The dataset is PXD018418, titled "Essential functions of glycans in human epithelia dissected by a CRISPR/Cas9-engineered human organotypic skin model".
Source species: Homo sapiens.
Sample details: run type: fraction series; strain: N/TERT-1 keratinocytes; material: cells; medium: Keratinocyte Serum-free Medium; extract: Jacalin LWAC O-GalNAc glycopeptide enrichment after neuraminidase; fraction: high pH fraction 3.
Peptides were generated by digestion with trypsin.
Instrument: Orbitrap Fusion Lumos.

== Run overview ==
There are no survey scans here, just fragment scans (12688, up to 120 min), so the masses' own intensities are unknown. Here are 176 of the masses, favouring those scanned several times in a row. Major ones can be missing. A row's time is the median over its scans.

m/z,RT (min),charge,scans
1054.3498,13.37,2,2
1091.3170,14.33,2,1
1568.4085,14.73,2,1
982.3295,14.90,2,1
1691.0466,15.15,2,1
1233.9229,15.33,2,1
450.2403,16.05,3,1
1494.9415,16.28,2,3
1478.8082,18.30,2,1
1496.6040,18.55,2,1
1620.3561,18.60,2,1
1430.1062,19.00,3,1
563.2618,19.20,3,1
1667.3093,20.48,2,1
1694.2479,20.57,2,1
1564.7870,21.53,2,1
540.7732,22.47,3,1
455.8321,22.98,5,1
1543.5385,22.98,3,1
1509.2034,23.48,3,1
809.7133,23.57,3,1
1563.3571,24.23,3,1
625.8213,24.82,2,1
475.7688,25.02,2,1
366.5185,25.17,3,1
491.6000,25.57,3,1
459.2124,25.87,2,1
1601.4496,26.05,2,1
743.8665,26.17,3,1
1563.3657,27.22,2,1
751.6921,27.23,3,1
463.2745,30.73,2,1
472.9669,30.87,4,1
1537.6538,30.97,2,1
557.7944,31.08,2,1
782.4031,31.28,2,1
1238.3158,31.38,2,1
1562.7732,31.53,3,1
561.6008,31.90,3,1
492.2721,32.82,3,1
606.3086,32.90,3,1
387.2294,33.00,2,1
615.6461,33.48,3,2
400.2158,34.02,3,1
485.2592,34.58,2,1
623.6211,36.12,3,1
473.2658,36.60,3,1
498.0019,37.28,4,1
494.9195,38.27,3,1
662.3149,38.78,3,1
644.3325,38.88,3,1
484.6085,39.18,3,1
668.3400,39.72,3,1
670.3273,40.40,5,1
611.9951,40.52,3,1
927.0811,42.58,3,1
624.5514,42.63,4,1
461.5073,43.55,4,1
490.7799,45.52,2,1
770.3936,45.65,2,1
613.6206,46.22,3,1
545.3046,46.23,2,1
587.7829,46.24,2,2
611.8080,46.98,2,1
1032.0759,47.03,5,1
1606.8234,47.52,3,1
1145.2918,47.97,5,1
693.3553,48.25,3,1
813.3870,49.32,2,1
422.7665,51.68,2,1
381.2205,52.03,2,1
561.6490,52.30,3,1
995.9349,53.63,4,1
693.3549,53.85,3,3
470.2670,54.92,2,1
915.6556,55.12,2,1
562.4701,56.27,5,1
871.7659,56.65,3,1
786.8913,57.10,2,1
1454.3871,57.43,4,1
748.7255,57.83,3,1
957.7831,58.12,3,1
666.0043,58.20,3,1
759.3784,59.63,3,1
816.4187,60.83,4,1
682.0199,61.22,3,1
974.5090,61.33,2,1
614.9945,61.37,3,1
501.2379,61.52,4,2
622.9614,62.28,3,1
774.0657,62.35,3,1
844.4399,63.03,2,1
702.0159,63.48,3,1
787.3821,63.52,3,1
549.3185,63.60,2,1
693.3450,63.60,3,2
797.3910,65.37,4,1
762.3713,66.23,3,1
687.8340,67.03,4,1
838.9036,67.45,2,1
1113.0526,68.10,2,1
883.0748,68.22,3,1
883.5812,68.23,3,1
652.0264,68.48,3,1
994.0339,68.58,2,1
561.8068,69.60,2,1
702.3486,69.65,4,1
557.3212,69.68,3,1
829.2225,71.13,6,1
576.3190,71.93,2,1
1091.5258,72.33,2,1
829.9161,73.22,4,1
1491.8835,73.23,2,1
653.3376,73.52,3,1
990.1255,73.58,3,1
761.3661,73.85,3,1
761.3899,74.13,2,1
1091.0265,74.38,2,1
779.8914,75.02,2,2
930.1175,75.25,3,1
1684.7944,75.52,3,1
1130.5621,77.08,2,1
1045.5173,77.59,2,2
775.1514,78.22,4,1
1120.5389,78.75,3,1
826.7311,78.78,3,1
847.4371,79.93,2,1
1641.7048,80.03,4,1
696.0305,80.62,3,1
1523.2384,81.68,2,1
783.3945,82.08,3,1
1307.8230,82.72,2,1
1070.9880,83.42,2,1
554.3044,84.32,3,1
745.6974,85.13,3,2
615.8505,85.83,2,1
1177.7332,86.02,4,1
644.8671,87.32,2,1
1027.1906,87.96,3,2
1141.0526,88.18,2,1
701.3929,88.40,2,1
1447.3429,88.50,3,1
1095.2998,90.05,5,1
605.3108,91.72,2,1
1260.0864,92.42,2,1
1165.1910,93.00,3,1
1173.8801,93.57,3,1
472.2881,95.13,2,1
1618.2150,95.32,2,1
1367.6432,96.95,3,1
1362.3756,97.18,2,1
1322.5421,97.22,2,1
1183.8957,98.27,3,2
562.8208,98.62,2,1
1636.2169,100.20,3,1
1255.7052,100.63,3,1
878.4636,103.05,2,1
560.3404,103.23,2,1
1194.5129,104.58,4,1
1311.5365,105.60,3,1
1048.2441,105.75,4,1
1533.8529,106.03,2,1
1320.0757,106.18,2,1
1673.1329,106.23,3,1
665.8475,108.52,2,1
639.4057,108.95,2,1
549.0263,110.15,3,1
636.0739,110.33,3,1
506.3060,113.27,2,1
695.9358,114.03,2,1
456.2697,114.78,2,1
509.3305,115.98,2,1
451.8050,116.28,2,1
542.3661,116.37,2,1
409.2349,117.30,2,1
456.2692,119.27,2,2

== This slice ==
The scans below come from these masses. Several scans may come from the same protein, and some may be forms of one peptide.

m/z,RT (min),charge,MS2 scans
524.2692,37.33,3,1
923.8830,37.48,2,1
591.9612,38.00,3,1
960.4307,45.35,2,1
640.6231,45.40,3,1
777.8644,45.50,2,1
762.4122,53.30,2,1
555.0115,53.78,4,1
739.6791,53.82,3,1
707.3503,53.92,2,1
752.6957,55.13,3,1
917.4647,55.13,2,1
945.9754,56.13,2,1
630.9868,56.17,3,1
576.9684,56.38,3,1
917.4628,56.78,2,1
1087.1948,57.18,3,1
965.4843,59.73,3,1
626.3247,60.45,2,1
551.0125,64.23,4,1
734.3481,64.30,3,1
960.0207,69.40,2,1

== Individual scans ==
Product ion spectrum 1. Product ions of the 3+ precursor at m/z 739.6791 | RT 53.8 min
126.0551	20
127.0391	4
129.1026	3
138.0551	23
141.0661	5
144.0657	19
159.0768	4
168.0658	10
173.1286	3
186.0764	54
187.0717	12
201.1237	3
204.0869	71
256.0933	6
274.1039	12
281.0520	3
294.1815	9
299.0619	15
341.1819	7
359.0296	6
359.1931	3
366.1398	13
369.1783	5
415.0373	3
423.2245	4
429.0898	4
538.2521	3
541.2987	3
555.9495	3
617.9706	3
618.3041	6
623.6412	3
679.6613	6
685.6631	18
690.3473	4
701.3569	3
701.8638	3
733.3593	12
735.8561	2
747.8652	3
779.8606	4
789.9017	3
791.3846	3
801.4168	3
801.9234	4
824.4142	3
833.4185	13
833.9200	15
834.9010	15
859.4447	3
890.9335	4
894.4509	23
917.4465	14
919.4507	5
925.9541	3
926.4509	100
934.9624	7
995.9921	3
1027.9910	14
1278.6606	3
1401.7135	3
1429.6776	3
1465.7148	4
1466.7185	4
Identified fragments: y2 +FK 294.1815, y3 +E 423.2245, y4 +D 538.2521, y12 1465.7148, y12++ 733.3593, y13++ +L 789.9017, y14++ +S 833.4185, y14+++ 555.9495, y15++ +D 890.9335, b2 +AD 187.0717, b3 +S 274.1039, b13 1429.6776, b14++ +E 779.8606, y1-H2O 129.1026, y12-CH4SO 1401.7135, y12-CH4SO++ 701.3569, y14-CH4SO++ 801.4168, y14-H2O++ 824.4142, b3-H2O 256.0933, b4-H2O 369.1783, a2 159.0768, HexNAc fragment oxonium 138.0551, HexNAc fragment oxonium 144.0657, HexNAc-2H2O oxonium 168.0658, HexNAc-H2O oxonium 186.0764, HexNAc oxonium 204.0869, HexHexNAc oxonium 366.1398, Y0+++ 617.9706, Y1+++ 685.6631, Y0++ 926.4509, Y1++ 1027.9910, SL-CO internal 173.1286, SL internal 201.1237, Y0+++ 13C 618.3041, y12-CH4SO++ 13C 701.8638, y14-CH4SO++ 13C 801.9234, y14++ 13C 833.9200, y12 13C 1466.7185
Best candidate: ADSLSSLVTRHM[Oxidation]DEFK and O-linked sugar of composition HexNAc1Hex1 (+365.132 Da), position not fixed by the fragments, fairly confident
Protein: Laminin subunit gamma-2 (LAMC2, Q13753)

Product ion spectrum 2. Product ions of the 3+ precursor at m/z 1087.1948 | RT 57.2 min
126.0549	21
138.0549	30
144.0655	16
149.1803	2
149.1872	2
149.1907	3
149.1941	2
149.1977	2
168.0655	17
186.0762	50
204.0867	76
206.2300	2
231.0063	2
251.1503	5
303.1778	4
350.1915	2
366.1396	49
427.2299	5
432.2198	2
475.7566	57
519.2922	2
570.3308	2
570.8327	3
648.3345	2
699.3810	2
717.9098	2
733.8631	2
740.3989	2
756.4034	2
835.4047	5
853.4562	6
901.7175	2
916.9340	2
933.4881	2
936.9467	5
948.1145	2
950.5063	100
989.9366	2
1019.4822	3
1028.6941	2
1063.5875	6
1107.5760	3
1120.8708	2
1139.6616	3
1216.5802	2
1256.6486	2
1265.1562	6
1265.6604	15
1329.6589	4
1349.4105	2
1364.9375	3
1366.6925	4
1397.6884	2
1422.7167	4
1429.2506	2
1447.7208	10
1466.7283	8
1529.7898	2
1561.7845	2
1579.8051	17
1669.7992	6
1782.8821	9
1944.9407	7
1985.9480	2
Identified fragments: none
Best candidate: no confident match

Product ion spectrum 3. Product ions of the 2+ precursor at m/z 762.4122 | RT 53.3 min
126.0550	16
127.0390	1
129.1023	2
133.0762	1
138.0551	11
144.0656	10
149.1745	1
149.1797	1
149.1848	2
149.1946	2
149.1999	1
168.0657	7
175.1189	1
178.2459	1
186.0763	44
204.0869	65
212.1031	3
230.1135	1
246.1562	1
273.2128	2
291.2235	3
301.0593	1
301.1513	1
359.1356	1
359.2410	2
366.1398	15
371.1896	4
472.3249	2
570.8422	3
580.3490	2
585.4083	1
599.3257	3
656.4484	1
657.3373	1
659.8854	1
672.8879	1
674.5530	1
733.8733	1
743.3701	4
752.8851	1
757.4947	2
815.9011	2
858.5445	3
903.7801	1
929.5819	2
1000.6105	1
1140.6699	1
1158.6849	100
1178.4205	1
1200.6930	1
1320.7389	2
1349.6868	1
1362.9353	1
Identified fragments: y1 +R 175.1189, y2 +A 246.1562, y3 +I 359.2410, y4 +L 472.3249, y5 +I 585.4083, y6 +A 656.4484, y7 +T 757.4947, y8 +T 858.5445, y9 +A 929.5819, y10 +A 1000.6105, b3 +ASA 230.1135, b4 +A 301.1513, b3-H2O 212.1031, HexNAc fragment oxonium 138.0551, HexNAc fragment oxonium 144.0656, HexNAc-2H2O oxonium 168.0657, HexNAc-H2O oxonium 186.0763, HexNAc oxonium 204.0869, HexHexNAc oxonium 366.1398, Y0 1158.6849
Best candidate: ASAATTAILIAR with O-linked sugar of composition HexNAc1Hex1 (+365.132 Da) (unlocalised), fairly confident
Protein: Glia-derived nexin (SERPINE2, P07093)

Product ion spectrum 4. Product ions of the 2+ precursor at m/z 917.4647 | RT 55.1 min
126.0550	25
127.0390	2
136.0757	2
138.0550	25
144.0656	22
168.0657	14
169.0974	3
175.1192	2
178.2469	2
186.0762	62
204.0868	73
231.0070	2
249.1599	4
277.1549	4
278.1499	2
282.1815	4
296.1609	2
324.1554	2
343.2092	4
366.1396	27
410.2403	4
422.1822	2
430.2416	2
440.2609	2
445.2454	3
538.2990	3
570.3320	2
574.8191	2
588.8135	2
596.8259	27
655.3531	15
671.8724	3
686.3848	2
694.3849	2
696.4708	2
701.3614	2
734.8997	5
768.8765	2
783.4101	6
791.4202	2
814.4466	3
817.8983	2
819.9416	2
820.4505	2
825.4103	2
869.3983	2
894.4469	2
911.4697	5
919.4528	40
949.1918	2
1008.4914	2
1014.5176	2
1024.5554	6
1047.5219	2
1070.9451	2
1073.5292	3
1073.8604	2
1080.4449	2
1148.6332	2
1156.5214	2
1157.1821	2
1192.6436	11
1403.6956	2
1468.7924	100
Identified fragments: y1 +R 175.1192, y3 +PA 343.2092, y4 +S 430.2416, y6 +PQ 655.3531, y7 +Q 783.4101, y8 +Q 911.4697, y9 +L 1024.5554, y11 +PA 1192.6436, y11++ 596.8259, b2 +YL 277.1549, b4 +PA 445.2454, b6 +LQ 686.3848, b7 +Q 814.4466, y8-NH3 894.4469, a2 249.1599, HexNAc fragment oxonium 138.0550, HexNAc fragment oxonium 144.0656, HexNAc-2H2O oxonium 168.0657, HexNAc-H2O oxonium 186.0762, HexNAc oxonium 204.0868, HexHexNAc oxonium 366.1396, Y0++ 734.8997, Y0 1468.7924, PA internal 169.0974, LPA internal 282.1815, PALQ internal 410.2403, PALQQ internal 538.2990, imm Y 136.0757
Best candidate: YLPALQQPQS[Glycan:O-HexNAc1Hex1]PAR, fairly confident
Protein: Xylosyl- and glucuronyltransferase LARGE2 (LARGE2, Q8N3Y3)

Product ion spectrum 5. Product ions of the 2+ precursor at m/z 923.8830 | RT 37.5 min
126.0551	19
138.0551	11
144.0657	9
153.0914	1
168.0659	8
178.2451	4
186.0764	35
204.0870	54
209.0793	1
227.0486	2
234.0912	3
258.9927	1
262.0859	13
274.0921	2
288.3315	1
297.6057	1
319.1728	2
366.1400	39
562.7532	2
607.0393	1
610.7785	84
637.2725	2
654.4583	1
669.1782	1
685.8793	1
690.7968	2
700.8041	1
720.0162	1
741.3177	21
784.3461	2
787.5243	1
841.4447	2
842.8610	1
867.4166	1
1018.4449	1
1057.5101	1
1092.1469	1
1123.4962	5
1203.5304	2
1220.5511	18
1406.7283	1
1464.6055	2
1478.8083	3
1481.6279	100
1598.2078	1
Identified fragments: y3 +SGR 319.1728, y6 +SC[Carbamidomethyl]A 637.2725, y7 +F 784.3461, y10 +PNQ 1123.4962, y11 +P 1220.5511, y11++ 610.7785, y12++ +C[Carbamidomethyl] 690.7968, b2 +TC[Carbamidomethyl] 262.0859, y11-NH3 1203.5304, a2 234.0912, HexNAc fragment oxonium 138.0551, HexNAc fragment oxonium 144.0657, HexNAc-2H2O oxonium 168.0659, HexNAc-H2O oxonium 186.0764, HexNAc oxonium 204.0870, HexHexNAc oxonium 366.1400, Y0++ 741.3177, Y1++ 842.8610, Y0 1481.6279
Best candidate: TC[Carbamidomethyl]PPNQFSC[Carbamidomethyl]ASGR with O-linked sugar of composition HexNAc1Hex1 (+365.132 Da) (unlocalised), fairly confident
Protein: Prolow-density lipoprotein receptor-related protein 1 (LRP1, Q07954)

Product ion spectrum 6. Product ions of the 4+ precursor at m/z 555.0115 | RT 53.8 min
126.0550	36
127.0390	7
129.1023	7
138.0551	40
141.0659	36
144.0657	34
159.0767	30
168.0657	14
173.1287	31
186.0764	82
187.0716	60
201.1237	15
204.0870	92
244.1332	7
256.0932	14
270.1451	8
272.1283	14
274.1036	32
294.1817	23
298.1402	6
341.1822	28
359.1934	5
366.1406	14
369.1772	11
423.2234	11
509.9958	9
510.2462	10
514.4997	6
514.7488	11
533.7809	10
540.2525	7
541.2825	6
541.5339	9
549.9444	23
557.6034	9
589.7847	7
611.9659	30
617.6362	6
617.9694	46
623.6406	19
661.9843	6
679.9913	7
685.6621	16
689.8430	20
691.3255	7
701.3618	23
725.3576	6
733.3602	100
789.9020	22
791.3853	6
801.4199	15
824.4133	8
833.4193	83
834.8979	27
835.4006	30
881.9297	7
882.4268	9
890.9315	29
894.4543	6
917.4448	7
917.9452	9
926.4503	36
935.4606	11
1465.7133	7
Identified fragments: y2 +FK 294.1817, y3 +E 423.2234, y8++ 540.2525, y9++ +V 589.7847, y11++ +SL 689.8430, y12 +S 1465.7133, y12++ 733.3602, y13++ +L 789.9020, y14++ +S 833.4193, y15++ +D 890.9315, b2 +AD 187.0716, b3 +S 274.1036, y1-H2O 129.1023, y12-CH4SO++ 701.3618, y14-CH4SO++ 801.4199, y14-H2O++ 824.4133, y15-H2O++ 881.9297, y15-NH3++ 882.4268, b3-H2O 256.0932, b4-H2O 369.1772, a2 159.0767, HexNAc fragment oxonium 138.0551, HexNAc fragment oxonium 144.0657, HexNAc-2H2O oxonium 168.0657, HexNAc-H2O oxonium 186.0764, HexNAc oxonium 204.0870, HexHexNAc oxonium 366.1406, Y1++++ 514.4997, Y0+++ 617.9694, Y1+++ 685.6621, Y0++ 926.4503, SL-CO internal 173.1287, SL internal 201.1237, Y1++++ 13C 514.7488
Best candidate: ADSLSSLVTRHM[Oxidation]DEFK with O-linked sugar of composition HexNAc1Hex1 (+365.132 Da); the site is not settled, fairly confident
Protein: Laminin subunit gamma-2 (LAMC2, Q13753)

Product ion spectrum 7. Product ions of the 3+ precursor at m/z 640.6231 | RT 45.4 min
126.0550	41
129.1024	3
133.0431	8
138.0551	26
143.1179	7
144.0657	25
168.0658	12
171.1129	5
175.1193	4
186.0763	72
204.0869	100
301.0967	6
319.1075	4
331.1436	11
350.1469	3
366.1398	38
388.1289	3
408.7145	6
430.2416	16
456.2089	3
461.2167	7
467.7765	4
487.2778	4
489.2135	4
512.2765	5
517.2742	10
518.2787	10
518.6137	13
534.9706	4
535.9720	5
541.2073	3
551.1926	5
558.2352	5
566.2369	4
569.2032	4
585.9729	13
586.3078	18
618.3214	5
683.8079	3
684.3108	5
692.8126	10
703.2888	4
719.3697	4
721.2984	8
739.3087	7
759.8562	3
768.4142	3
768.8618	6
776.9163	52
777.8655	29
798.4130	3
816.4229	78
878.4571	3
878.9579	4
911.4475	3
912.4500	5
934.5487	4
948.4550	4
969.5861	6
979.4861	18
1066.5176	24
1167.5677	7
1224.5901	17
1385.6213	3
Identified fragments: y1 +R 175.1193, y4 +PGT 430.2416, y5 +S 517.2742, y6 +T 618.3214, y7 +T 719.3697, y8 +P 816.4229, y8++ 408.7145, y9 +Y 979.4861, y10 +S 1066.5176, y11 +T 1167.5677, y12 +G 1224.5901, y13++ +C[Carbamidomethyl] 692.8126, b2 +GI 171.1129, b3 +C[Carbamidomethyl] 331.1436, b5 +GT 489.2135, b7 +SY 739.3087, y8-H2O 798.4130, y13-H2O++ 683.8079, b6-H2O 558.2352, b7-H2O 721.2984, a2 143.1179, a5 461.2167, HexNAc fragment oxonium 138.0551, HexNAc fragment oxonium 144.0657, HexNAc-2H2O oxonium 168.0658, HexNAc-H2O oxonium 186.0763, HexNAc oxonium 204.0869, HexHexNAc oxonium 366.1398, Y0++ 777.8655, C[Carbamidomethyl]GT-H2O internal 301.0967, C[Carbamidomethyl]GT internal 319.1075, imm C(cam) 133.0431
Best candidate: GIC[Carbamidomethyl]GTSYPTTSPGTR with O-linked sugar of composition HexNAc1Hex1 (+365.132 Da); the site is not settled, fairly confident
Protein: Desmoglein-3 (DSG3, P32926)

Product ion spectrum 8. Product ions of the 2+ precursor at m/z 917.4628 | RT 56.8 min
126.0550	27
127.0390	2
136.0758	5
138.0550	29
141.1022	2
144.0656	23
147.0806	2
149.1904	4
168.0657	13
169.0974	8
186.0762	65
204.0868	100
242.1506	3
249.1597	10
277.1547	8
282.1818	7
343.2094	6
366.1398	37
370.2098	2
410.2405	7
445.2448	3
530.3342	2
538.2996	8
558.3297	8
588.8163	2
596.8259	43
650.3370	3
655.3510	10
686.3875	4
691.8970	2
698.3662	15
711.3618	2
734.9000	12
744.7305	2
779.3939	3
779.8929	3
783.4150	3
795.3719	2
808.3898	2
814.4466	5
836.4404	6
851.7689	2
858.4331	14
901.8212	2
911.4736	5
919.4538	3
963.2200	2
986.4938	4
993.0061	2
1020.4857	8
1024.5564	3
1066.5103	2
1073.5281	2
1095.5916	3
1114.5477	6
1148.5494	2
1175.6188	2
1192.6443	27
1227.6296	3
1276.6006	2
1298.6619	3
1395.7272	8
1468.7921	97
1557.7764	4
Identified fragments: y3 +PAR 343.2094, y6 +PQS 655.3510, y7 +Q 783.4150, y8 +Q 911.4736, y9 +L 1024.5564, y10 +A 1095.5916, y11 +P 1192.6443, y11++ 596.8259, b2 +YL 277.1547, b4 +PA 445.2448, b5 +L 558.3297, b6 +Q 686.3875, b7 +Q 814.4466, y11-NH3 1175.6188, a2 249.1597, a5 530.3342, HexNAc fragment oxonium 138.0550, HexNAc fragment oxonium 144.0656, HexNAc-2H2O oxonium 168.0657, HexNAc-H2O oxonium 186.0762, HexNAc oxonium 204.0868, HexHexNAc oxonium 366.1398, Y0++ 734.9000, Y1++ 836.4404, Y0 1468.7921, PA-CO internal 141.1022, PA internal 169.0974, LQ internal 242.1506, LPA internal 282.1818, LQQ internal 370.2098, PALQ internal 410.2405, PALQQ internal 538.2996, imm Y 136.0758
Best candidate: YLPALQQPQS[Glycan:O-HexNAc1Hex1]PAR, fairly confident
Protein: Xylosyl- and glucuronyltransferase LARGE2 (LARGE2, Q8N3Y3)

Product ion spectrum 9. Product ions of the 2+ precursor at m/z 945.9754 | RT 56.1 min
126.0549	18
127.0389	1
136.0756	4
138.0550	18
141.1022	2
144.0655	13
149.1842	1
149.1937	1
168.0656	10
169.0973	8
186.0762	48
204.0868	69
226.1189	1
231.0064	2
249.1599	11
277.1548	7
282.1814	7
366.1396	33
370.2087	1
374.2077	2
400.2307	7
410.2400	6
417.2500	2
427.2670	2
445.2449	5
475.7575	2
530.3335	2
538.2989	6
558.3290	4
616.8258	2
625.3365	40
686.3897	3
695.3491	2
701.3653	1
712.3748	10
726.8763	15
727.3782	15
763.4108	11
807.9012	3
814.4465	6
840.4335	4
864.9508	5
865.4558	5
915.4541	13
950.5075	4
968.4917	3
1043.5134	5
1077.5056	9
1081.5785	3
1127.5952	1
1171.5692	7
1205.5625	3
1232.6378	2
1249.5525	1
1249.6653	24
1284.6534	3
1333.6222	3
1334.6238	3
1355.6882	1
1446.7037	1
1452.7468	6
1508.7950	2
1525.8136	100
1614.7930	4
Identified fragments: y4 400.2307, y7 +PQS 712.3748, y8 +Q 840.4335, y9 +Q 968.4917, y10 +L 1081.5785, y12 +PA 1249.6653, y12++ 625.3365, b2 +YL 277.1548, b3 +P 374.2077, b4 +A 445.2449, b5 +L 558.3290, b6 +Q 686.3897, b7 +Q 814.4465, y7-NH3 695.3491, y12-NH3 1232.6378, y12-NH3++ 616.8258, a2 249.1599, a4 417.2500, a5 530.3335, HexNAc fragment oxonium 138.0550, HexNAc fragment oxonium 144.0655, HexNAc-2H2O oxonium 168.0656, HexNAc-H2O oxonium 186.0762, HexNAc oxonium 204.0868, HexHexNAc oxonium 366.1396, Y0++ 763.4108, Y1++ 864.9508, Y0 1525.8136, PA-CO internal 141.1022, PA internal 169.0973, QP internal 226.1189, LPA internal 282.1814, LQQ internal 370.2087, PALQ internal 410.2400, PALQQ internal 538.2989, imm Y 136.0756, Y1++ 13C 865.4558
Best candidate: YLPALQQPQS[Glycan:O-HexNAc1Hex1]PARG, fairly confident
Protein: Xylosyl- and glucuronyltransferase LARGE2 (LARGE2, Q8N3Y3)

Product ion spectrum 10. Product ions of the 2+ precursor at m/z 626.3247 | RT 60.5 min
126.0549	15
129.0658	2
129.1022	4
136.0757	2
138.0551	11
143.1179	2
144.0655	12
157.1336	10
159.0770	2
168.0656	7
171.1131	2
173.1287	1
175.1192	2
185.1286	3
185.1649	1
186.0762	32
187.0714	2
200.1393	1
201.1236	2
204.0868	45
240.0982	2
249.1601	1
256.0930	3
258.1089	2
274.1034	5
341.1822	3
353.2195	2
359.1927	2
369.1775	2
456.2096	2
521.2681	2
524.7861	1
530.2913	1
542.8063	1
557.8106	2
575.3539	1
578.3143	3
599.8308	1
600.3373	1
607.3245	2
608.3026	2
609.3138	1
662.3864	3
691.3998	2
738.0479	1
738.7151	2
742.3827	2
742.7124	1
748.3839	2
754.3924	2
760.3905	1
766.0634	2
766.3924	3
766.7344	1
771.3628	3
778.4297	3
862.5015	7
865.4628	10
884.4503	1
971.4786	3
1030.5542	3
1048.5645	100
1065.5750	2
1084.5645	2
Identified fragments: y1 +R 175.1192, y5 575.3539, y6 +S 662.3864, y8 +SL 862.5015, b2 +AD 187.0714, b3 +S 274.1034, b3-H2O 256.0930, b4-H2O 369.1775, b5-H2O 456.2096, a2 159.0770, HexNAc fragment oxonium 138.0551, HexNAc fragment oxonium 144.0655, HexNAc-2H2O oxonium 168.0656, HexNAc-H2O oxonium 186.0762, HexNAc oxonium 204.0868, Y0++ 524.7861, Y0 1048.5645, SL-CO internal 173.1287, SL internal 201.1236
Best candidate: ADSLSSLVTR and O-linked sugar of composition HexNAc1 (+203.079 Da), position not fixed by the fragments, fairly confident
Protein: Laminin subunit gamma-2 (LAMC2, Q13753)

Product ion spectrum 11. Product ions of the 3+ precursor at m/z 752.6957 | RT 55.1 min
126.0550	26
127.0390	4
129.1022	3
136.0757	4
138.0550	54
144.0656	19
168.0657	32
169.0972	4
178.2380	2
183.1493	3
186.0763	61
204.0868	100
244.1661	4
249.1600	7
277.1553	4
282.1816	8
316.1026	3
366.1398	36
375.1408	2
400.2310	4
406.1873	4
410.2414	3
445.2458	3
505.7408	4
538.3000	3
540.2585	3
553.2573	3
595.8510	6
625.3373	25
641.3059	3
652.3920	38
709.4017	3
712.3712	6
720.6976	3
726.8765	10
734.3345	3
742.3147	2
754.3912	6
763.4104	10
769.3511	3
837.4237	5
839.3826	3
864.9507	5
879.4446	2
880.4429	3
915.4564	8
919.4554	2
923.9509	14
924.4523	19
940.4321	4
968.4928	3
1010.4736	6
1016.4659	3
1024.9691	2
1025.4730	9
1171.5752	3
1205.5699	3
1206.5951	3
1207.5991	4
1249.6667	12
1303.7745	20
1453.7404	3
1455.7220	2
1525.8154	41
Identified fragments: none
Best candidate: no reliable match

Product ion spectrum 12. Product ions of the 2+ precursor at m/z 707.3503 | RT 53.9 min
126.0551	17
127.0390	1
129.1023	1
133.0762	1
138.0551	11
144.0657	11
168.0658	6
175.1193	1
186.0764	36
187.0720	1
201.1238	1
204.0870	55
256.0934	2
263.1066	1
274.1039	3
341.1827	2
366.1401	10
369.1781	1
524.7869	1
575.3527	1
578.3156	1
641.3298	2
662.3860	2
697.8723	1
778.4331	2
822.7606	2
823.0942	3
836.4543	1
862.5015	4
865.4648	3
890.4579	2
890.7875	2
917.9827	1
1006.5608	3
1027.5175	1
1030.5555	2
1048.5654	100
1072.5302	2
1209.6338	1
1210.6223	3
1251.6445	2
Identified fragments: y1 +R 175.1193, y5 575.3527, y6 +S 662.3860, y8 +SL 862.5015, b2 +AD 187.0720, b3 +S 274.1039, b3-H2O 256.0934, b4-H2O 369.1781, HexNAc fragment oxonium 138.0551, HexNAc fragment oxonium 144.0657, HexNAc-2H2O oxonium 168.0658, HexNAc-H2O oxonium 186.0764, HexNAc oxonium 204.0870, HexHexNAc oxonium 366.1401, Y0++ 524.7869, Y0 1048.5654, Y1 1251.6445, SL internal 201.1238
Best candidate: ADSLSSLVTR with O-linked sugar of composition HexNAc1Hex1 (+365.132 Da); the site is not settled, fairly confident
Protein: Laminin subunit gamma-2 (LAMC2, Q13753)

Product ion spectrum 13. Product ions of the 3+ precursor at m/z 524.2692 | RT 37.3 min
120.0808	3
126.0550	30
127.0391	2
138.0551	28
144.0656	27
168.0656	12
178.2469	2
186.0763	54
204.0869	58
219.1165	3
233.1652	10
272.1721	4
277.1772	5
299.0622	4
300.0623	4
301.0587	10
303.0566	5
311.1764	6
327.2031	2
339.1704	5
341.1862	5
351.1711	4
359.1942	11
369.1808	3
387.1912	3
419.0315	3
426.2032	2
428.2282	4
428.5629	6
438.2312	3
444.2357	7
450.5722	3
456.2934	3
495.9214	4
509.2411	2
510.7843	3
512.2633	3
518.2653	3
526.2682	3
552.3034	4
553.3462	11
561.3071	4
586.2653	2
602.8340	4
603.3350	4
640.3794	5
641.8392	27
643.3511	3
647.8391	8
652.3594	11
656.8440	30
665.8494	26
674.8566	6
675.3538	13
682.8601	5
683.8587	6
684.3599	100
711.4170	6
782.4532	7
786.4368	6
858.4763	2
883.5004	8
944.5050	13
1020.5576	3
Identified fragments: y2 +PR 272.1721, y4 +AL 456.2934, y5 +P 553.3462, y5++ 277.1772, y6 +S 640.3794, y7 +A 711.4170, y8 +A 782.4532, y9 +T 883.5004, y10 +H 1020.5576, y10++ 510.7843, y11++ +T 561.3071, b5 586.2653, y11-H2O++ 552.3034, a2 219.1165, HexNAc fragment oxonium 138.0551, HexNAc fragment oxonium 144.0656, HexNAc-2H2O oxonium 168.0656, HexNAc-H2O oxonium 186.0763, HexNAc oxonium 204.0869, Y0++ 684.3599
Best candidate: M[Oxidation]VTHTAASPALPR with O-linked sugar of composition HexNAc1 (+203.079 Da) (unlocalised), fairly confident
Protein: Low-density lipoprotein receptor-related protein 11 (LRP11, Q86VZ4)

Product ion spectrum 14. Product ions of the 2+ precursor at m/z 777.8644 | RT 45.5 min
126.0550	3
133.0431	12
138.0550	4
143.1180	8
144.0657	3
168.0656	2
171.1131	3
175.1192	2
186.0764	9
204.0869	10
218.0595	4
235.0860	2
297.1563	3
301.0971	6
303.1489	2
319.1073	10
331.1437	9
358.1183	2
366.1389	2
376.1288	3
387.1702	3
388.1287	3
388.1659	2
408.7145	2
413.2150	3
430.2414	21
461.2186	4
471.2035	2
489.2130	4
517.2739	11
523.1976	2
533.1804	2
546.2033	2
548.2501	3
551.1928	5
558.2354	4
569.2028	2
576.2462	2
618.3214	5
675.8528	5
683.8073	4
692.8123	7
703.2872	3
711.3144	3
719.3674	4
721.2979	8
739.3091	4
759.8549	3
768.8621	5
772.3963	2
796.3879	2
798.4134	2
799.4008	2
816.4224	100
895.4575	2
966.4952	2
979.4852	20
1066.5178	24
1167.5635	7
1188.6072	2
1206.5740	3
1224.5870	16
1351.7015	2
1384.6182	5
Identified fragments: y1 +R 175.1192, y4 +PGT 430.2414, y5 +S 517.2739, y6 +T 618.3214, y7 +T 719.3674, y8 +P 816.4224, y8++ 408.7145, y9 +Y 979.4852, y10 +S 1066.5178, y11 +T 1167.5635, y12 +G 1224.5870, y13 +C[Carbamidomethyl] 1384.6182, y13++ 692.8123, b2 +GI 171.1131, b3 +C[Carbamidomethyl] 331.1437, b4 +G 388.1659, b5 +T 489.2130, b6 +S 576.2462, b7 +Y 739.3091, y4-NH3 413.2150, y8-H2O 798.4134, y8-NH3 799.4008, y12-H2O 1206.5740, y13-H2O++ 683.8073, b5-H2O 471.2035, b6-H2O 558.2354, b7-H2O 721.2979, a2 143.1180, a3 303.1489, a5 461.2186, a6 548.2501, a7 711.3144, p-H2O++ 768.8621, C[Carbamidomethyl]G internal 218.0595, C[Carbamidomethyl]GT-H2O internal 301.0971, C[Carbamidomethyl]GT internal 319.1073, imm C(cam) 133.0431
Best candidate: GIC[Carbamidomethyl]GTSYPTTSPGTR, confident
Protein: Desmoglein-3 (DSG3, P32926)

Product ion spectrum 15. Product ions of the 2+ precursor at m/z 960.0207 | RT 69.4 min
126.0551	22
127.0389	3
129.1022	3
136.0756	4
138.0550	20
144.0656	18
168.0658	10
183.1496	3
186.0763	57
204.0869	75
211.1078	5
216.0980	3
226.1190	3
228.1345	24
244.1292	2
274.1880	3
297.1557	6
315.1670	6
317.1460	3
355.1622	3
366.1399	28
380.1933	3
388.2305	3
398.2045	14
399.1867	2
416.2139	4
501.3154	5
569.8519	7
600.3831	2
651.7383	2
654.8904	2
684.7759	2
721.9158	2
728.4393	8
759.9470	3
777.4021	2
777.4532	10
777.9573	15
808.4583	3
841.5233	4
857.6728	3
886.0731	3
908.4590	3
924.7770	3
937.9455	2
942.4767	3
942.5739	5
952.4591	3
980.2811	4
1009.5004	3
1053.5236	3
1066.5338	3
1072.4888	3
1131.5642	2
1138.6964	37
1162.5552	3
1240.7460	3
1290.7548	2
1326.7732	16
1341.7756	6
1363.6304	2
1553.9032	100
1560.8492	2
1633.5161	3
Identified fragments: y2 +VR 274.1880, y3 +N 388.2305, y4 +I 501.3154, y5 +V 600.3831, y6 +Q 728.4393, y7 +I 841.5233, y8 +T 942.5739, y10 +PV 1138.6964, y10++ 569.8519, y12 +ST 1326.7732, b2 +VQ 228.1345, b3 +S 315.1670, b4 +T 416.2139, y12-H2O++ 654.8904, b2-NH3 211.1078, b3-H2O 297.1557, b4-H2O 398.2045, b4-NH3 399.1867, b8-H2O 808.4583, HexNAc fragment oxonium 138.0550, HexNAc fragment oxonium 144.0656, HexNAc-2H2O oxonium 168.0658, HexNAc-H2O oxonium 186.0763, HexNAc oxonium 204.0869, HexHexNAc oxonium 366.1399, Y0++ 777.4532, Y0 1553.9032, QS internal 216.0980, QST internal 317.1460, Y0++ 13C 777.9573
Best candidate: VQSTPVTIQVINVR and O-linked sugar of composition HexNAc1Hex1 (+365.132 Da), position not fixed by the fragments, fairly confident
Protein: Desmoglein-3 (DSG3, P32926)

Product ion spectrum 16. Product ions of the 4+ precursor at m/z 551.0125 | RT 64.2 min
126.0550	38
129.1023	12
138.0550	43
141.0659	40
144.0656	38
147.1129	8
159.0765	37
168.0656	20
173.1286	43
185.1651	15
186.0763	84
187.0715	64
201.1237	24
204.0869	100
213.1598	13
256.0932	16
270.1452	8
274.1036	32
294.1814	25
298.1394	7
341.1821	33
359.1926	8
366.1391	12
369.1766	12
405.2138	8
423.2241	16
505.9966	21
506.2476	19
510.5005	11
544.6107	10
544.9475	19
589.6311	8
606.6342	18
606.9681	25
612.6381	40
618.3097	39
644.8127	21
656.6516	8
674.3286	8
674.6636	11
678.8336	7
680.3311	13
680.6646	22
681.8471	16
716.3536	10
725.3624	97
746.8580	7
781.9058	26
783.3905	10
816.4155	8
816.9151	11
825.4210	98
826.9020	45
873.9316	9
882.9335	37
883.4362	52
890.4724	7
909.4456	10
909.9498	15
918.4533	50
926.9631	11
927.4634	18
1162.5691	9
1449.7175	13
Identified fragments: y1 +K 147.1129, y2 +F 294.1814, y3 +E 423.2241, y9 1162.5691, y11++ +SL 681.8471, y12 +S 1449.7175, y12++ 725.3624, y13++ +L 781.9058, y14++ +S 825.4210, y15++ +D 882.9335, b2 +AD 187.0715, b3 +S 274.1036, y1-H2O 129.1023, y3-H2O 405.2138, y12-H2O++ 716.3536, y14-H2O++ 816.4155, y14-NH3++ 816.9151, y15-H2O++ 873.9316, b3-H2O 256.0932, b4-H2O 369.1766, a2 159.0765, HexNAc fragment oxonium 138.0550, HexNAc fragment oxonium 144.0656, HexNAc-2H2O oxonium 168.0656, HexNAc-H2O oxonium 186.0763, HexNAc oxonium 204.0869, HexHexNAc oxonium 366.1391, Y1++++ 510.5005, Y0+++ 612.6381, Y1+++ 680.3311, Y0++ 918.4533, SL-CO internal 173.1286, LV-CO internal 185.1651, SL internal 201.1237, LV internal 213.1598, Y1+++ 13C 680.6646, y15++ 13C 883.4362
Best candidate: ADSLSSLVTRHMDEFK and O-linked sugar of composition HexNAc1Hex1 (+365.132 Da), position not fixed by the fragments, fairly confident
Protein: Laminin subunit gamma-2 (LAMC2, Q13753)

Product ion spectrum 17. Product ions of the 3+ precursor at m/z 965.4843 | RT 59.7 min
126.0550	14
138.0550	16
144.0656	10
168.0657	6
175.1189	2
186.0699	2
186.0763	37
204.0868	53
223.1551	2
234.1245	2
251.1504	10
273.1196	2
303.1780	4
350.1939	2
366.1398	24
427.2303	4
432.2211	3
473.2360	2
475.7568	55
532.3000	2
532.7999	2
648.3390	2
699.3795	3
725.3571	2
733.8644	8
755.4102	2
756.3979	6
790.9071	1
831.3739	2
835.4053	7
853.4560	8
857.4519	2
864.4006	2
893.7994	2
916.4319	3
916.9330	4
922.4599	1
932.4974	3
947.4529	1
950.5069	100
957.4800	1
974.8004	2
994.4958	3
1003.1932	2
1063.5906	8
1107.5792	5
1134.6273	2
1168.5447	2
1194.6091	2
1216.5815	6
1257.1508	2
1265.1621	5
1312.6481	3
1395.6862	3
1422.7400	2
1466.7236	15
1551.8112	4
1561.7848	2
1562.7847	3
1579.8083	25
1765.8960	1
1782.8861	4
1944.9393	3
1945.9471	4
Identified fragments: y1 +R 175.1189, y2 +Q 303.1780, y3 +E 432.2211, y6 +PGL 699.3795, y6++ 350.1939, y7 +G 756.3979, y8 +P 853.4560, y8++ 427.2303, y9 +P 950.5069, y9++ 475.7568, y10 +L 1063.5906, y10++ 532.3000, y11 +A 1134.6273, y14 +SSN 1422.7400, b2 +LH 251.1504, b10 994.4958, b11 +L 1107.5792, b12 +S 1194.6091, b14 +SN 1395.6862, b15 +A 1466.7236, b15++ 733.8644, b16 +L 1579.8083, y9-H2O 932.4974, b15-NH3++ 725.3571, b16-H2O 1561.7848, b16-NH3 1562.7847, a2 223.1551, a16 1551.8112, HexNAc fragment oxonium 138.0550, HexNAc fragment oxonium 144.0656, HexNAc-2H2O oxonium 168.0657, HexNAc-H2O oxonium 186.0763, HexNAc oxonium 204.0868, HexHexNAc oxonium 366.1398, Y0++ 1265.1621, SNA internal 273.1196
Best candidate: LHPTATASSQLSSNALPPGPGLEQR, carrying O-linked sugar of composition HexNAc1Hex1 (+365.132 Da) at an undetermined site, fairly confident
Protein: Latent-transforming growth factor beta-binding protein 2 (LTBP2, Q14767)

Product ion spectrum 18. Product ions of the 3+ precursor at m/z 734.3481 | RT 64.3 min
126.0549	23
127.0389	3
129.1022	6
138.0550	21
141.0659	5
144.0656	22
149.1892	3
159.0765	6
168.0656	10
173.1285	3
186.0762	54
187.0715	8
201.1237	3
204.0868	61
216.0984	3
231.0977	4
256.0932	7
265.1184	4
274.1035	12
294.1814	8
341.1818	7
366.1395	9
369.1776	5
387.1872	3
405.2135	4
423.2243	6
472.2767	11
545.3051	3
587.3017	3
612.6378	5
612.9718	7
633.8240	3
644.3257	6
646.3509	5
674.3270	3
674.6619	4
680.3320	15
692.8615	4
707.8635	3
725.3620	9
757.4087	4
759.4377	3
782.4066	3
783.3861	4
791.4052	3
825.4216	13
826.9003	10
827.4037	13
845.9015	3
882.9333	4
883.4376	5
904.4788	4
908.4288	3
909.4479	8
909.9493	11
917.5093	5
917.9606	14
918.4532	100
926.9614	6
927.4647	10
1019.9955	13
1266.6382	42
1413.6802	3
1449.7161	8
Identified fragments: y2 +FK 294.1814, y3 +E 423.2243, y12 1449.7161, y12++ 725.3620, y14++ +SL 825.4216, y15++ +D 882.9333, b2 +AD 187.0715, b3 +S 274.1035, b4 +L 387.1872, b13 1413.6802, y1-H2O 129.1022, y3-H2O 405.2135, b3-H2O 256.0932, b4-H2O 369.1776, a2 159.0765, HexNAc fragment oxonium 138.0550, HexNAc fragment oxonium 144.0656, HexNAc-2H2O oxonium 168.0656, HexNAc-H2O oxonium 186.0762, HexNAc oxonium 204.0868, HexHexNAc oxonium 366.1395, Y0+++ 612.6378, Y1+++ 680.3320, Y0++ 918.4532, Y1++ 1019.9955, SL-CO internal 173.1285, SL internal 201.1237, Y0+++ 13C 612.9718, y15++ 13C 883.4376
Best candidate: ADSLSSLVTRHMDEFK plus O-linked sugar of composition HexNAc1Hex1 (+365.132 Da), site not determined, fairly confident
Protein: Laminin subunit gamma-2 (LAMC2, Q13753)

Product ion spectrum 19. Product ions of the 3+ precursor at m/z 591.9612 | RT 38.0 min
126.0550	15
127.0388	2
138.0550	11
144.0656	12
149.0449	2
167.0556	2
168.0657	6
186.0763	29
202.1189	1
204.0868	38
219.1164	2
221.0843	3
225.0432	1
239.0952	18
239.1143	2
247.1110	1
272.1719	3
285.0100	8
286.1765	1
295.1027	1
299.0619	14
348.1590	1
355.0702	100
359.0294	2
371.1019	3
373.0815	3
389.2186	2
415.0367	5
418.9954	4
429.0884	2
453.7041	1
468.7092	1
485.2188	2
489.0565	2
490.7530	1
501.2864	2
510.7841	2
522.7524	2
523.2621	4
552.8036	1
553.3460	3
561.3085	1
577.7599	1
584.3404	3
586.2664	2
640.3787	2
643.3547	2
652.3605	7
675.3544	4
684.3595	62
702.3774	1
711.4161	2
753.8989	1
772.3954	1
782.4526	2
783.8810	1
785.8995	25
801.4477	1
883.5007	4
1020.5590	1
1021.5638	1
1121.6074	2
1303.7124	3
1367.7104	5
Identified fragments: y2 +PR 272.1719, y5 +PAL 553.3460, y6 +S 640.3787, y7 +A 711.4161, y8 +A 782.4526, y9 +T 883.5007, y10 +H 1020.5590, y10++ 510.7841, y11 +T 1121.6074, y11++ 561.3085, b2 +M[Oxidation]V 247.1110, b3 +T 348.1590, b4 +H 485.2188, b5 +T 586.2664, a2 219.1164, HexNAc fragment oxonium 138.0550, HexNAc fragment oxonium 144.0656, HexNAc-2H2O oxonium 168.0657, HexNAc-H2O oxonium 186.0763, HexNAc oxonium 204.0868, Y0++ 684.3595, Y1++ 785.8995, Y0 1367.7104, TH internal 239.1143, y10 13C 1021.5638
Best candidate: M[Oxidation]VTHTAASPALPR with O-linked sugar of composition HexNAc2 (+406.159 Da) (unlocalised), fairly confident
Protein: Low-density lipoprotein receptor-related protein 11 (LRP11, Q86VZ4)

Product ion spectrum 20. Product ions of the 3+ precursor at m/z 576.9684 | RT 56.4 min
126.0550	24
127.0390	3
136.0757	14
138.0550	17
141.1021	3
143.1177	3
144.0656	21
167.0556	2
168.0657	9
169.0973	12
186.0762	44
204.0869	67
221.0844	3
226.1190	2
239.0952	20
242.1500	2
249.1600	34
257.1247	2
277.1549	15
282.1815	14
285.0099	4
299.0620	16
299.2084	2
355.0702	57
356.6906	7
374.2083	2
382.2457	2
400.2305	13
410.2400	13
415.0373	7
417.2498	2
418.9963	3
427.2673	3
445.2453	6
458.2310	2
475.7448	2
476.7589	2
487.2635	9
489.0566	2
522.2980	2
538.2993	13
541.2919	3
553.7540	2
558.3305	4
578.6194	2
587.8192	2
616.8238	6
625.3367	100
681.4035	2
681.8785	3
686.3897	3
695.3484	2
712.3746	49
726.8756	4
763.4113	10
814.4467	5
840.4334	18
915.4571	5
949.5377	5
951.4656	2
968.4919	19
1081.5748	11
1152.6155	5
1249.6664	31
Identified fragments: y4 400.2305, y5 +S 487.2635, y7 +PQ 712.3746, y7++ 356.6906, y8 +Q 840.4334, y9 +Q 968.4919, y10 +L 1081.5748, y10++ 541.2919, y11 +A 1152.6155, y12 +P 1249.6664, y12++ 625.3367, y13++ +L 681.8785, b2 +YL 277.1549, b3 +P 374.2083, b4 +A 445.2453, b5 +L 558.3305, b6 +Q 686.3897, b7 +Q 814.4467, y7-NH3 695.3484, y9-NH3 951.4656, y9-H2O++ 475.7448, y12-NH3++ 616.8238, a2 249.1600, a4 417.2498, HexNAc fragment oxonium 138.0550, HexNAc fragment oxonium 144.0656, HexNAc-2H2O oxonium 168.0657, HexNAc-H2O oxonium 186.0762, HexNAc oxonium 204.0869, Y0++ 763.4113, PA-CO internal 141.1021, PA internal 169.0973, QP internal 226.1190, LQ internal 242.1500, QQ internal 257.1247, LPA internal 282.1815, PALQ internal 410.2400, PALQQ internal 538.2993, imm Y 136.0757
Best candidate: YLPALQQPQS[Glycan:O-HexNAc1]PARG, fairly confident
Protein: Xylosyl- and glucuronyltransferase LARGE2 (LARGE2, Q8N3Y3)

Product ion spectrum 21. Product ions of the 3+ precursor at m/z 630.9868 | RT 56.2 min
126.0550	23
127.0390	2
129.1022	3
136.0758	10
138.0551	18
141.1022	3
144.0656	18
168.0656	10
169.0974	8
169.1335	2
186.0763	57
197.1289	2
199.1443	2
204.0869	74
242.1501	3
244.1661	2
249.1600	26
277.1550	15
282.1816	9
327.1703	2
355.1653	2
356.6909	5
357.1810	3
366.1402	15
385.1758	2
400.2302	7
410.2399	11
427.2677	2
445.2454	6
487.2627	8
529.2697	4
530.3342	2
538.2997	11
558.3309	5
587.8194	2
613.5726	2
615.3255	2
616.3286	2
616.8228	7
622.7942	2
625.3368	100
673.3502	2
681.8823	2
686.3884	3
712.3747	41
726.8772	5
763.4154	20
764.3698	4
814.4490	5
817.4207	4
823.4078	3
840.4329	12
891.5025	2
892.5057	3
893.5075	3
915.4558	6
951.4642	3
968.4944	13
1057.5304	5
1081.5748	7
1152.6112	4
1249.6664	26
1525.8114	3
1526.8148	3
Identified fragments: y4 400.2302, y5 +S 487.2627, y6 +Q 615.3255, y7 +P 712.3747, y7++ 356.6909, y8 +Q 840.4329, y9 +Q 968.4944, y10 +L 1081.5748, y11 +A 1152.6112, y12 +P 1249.6664, y12++ 625.3368, y13++ +L 681.8823, b2 +YL 277.1550, b4 +PA 445.2454, b5 +L 558.3309, b6 +Q 686.3884, b7 +Q 814.4490, y8-NH3 823.4078, y9-NH3 951.4642, y12-H2O++ 616.3286, y12-NH3++ 616.8228, a2 249.1600, a5 530.3342, HexNAc fragment oxonium 138.0551, HexNAc fragment oxonium 144.0656, HexNAc-2H2O oxonium 168.0656, HexNAc-H2O oxonium 186.0763, HexNAc oxonium 204.0869, HexHexNAc oxonium 366.1402, Y0++ 763.4154, Y0 1525.8114, PA-CO internal 141.1022, PA internal 169.0974, LQ internal 242.1501, LPA internal 282.1816, PALQ internal 410.2399, PALQQ internal 538.2997, imm Y 136.0758, Y0 13C 1526.8148
Best candidate: YLPALQQPQS[Glycan:O-HexNAc1Hex1]PARG, fairly confident
Protein: Xylosyl- and glucuronyltransferase LARGE2 (LARGE2, Q8N3Y3)

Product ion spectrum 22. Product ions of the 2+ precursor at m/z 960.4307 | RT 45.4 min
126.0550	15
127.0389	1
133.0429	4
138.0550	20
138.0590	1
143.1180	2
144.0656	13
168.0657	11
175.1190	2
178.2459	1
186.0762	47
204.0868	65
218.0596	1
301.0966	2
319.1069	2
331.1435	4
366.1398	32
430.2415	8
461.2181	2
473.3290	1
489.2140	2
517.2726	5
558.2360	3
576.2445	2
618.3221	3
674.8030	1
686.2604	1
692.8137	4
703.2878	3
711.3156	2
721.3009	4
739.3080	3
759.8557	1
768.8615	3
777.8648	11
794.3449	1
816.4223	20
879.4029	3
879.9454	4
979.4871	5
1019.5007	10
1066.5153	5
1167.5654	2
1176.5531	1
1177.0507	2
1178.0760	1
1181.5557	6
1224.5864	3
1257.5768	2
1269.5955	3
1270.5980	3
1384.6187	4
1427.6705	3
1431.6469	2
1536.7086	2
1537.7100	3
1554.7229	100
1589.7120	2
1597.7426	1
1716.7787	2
Identified fragments: y1 +R 175.1190, y4 +PGT 430.2415, y5 +S 517.2726, y6 +T 618.3221, y8 +PT 816.4223, y9 +Y 979.4871, y10 +S 1066.5153, y11 +T 1167.5654, y12 +G 1224.5864, y13 +C[Carbamidomethyl] 1384.6187, y13++ 692.8137, b3 +GIC[Carbamidomethyl] 331.1435, b5 +GT 489.2140, b6 +S 576.2445, b7 +Y 739.3080, b6-H2O 558.2360, b7-H2O 721.3009, a2 143.1180, a5 461.2181, a7 711.3156, HexNAc fragment oxonium 138.0550, HexNAc fragment oxonium 144.0656, HexNAc-2H2O oxonium 168.0657, HexNAc-H2O oxonium 186.0762, HexNAc oxonium 204.0868, HexHexNAc oxonium 366.1398, Y0++ 777.8648, Y1++ 879.4029, Y0 1554.7229, C[Carbamidomethyl]G internal 218.0596, C[Carbamidomethyl]GT-H2O internal 301.0966, C[Carbamidomethyl]GT internal 319.1069, imm C(cam) 133.0429
Best candidate: GIC[Carbamidomethyl]GTSYPTTSPGTR, carrying O-linked sugar of composition HexNAc1Hex1 (+365.132 Da) at an undetermined site, fairly confident
Protein: Desmoglein-3 (DSG3, P32926)

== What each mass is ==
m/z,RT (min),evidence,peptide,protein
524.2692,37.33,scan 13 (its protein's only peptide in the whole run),M[Oxidation]VTHTAASPALPR with O-linked sugar of composition HexNAc1 (+203.079 Da); the site is not settled,LRP11 (rests on one peptide)
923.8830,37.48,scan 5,TC[Carbamidomethyl]PPNQFSC[Carbamidomethyl]ASGR with O-linked sugar of composition HexNAc1Hex1 (+365.132 Da) (unlocalised),LRP1
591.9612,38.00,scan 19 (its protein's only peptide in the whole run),"M[Oxidation]VTHTAASPALPR and O-linked sugar of composition HexNAc2 (+406.159 Da), position not fixed by the fragments",LRP11 (rests on one peptide)
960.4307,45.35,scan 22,"GIC[Carbamidomethyl]GTSYPTTSPGTR plus O-linked sugar of composition HexNAc1Hex1 (+365.132 Da), site not determined",DSG3
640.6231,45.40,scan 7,GIC[Carbamidomethyl]GTSYPTTSPGTR + O-linked sugar of composition HexNAc1Hex1 (+365.132 Da) (site open),DSG3
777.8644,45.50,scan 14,GIC[Carbamidomethyl]GTSYPTTSPGTR,DSG3
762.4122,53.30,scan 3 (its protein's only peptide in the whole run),ASAATTAILIAR with O-linked sugar of composition HexNAc1Hex1 (+365.132 Da); the site is not settled,SERPINE2 (rests on one peptide)
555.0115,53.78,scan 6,ADSLSSLVTRHM[Oxidation]DEFK with O-linked sugar of composition HexNAc1Hex1 (+365.132 Da) (unlocalised),LAMC2
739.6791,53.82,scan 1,"ADSLSSLVTRHM[Oxidation]DEFK and O-linked sugar of composition HexNAc1Hex1 (+365.132 Da), position not fixed by the fragments",LAMC2
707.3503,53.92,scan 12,"ADSLSSLVTR plus O-linked sugar of composition HexNAc1Hex1 (+365.132 Da), site not determined",LAMC2
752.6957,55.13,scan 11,unassigned,-
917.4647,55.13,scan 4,YLPALQQPQS[Glycan:O-HexNAc1Hex1]PAR,LARGE2
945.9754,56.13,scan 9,YLPALQQPQS[Glycan:O-HexNAc1Hex1]PARG,LARGE2
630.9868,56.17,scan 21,YLPALQQPQS[Glycan:O-HexNAc1Hex1]PARG,LARGE2
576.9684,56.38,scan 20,YLPALQQPQS[Glycan:O-HexNAc1]PARG,LARGE2
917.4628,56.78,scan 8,YLPALQQPQS[Glycan:O-HexNAc1Hex1]PAR,LARGE2
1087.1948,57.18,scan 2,unassigned,-
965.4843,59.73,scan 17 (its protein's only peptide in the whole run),LHPTATASSQLSSNALPPGPGLEQR with O-linked sugar of composition HexNAc1Hex1 (+365.132 Da) (unlocalised),LTBP2 (rests on one peptide)
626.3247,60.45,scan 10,"ADSLSSLVTR, carrying O-linked sugar of composition HexNAc1 (+203.079 Da) at an undetermined site",LAMC2
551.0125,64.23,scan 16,ADSLSSLVTRHMDEFK with O-linked sugar of composition HexNAc1Hex1 (+365.132 Da) (unlocalised),LAMC2
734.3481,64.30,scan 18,"ADSLSSLVTRHMDEFK, carrying O-linked sugar of composition HexNAc1Hex1 (+365.132 Da) at an undetermined site",LAMC2
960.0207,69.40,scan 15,VQSTPVTIQVINVR + O-linked sugar of composition HexNAc1Hex1 (+365.132 Da) (site open),DSG3

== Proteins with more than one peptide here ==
- Scans 1, 6, 10, 12, 16 and 18: 2 peptides of Laminin subunit gamma-2 (LAMC2, Q13753). These scans cover residues 878-893 of its 1193 residues.
- Scans 4, 8, 9, 20 and 21: 2 peptides of Xylosyl- and glucuronyltransferase LARGE2 (LARGE2, Q8N3Y3). These scans cover residues 708-721 of its 721 residues.
- Scans 7, 14, 15 and 22: 2 peptides of Desmoglein-3 (DSG3, P32926). These scans cover residues 365-378 and 593-607 of its 999 residues.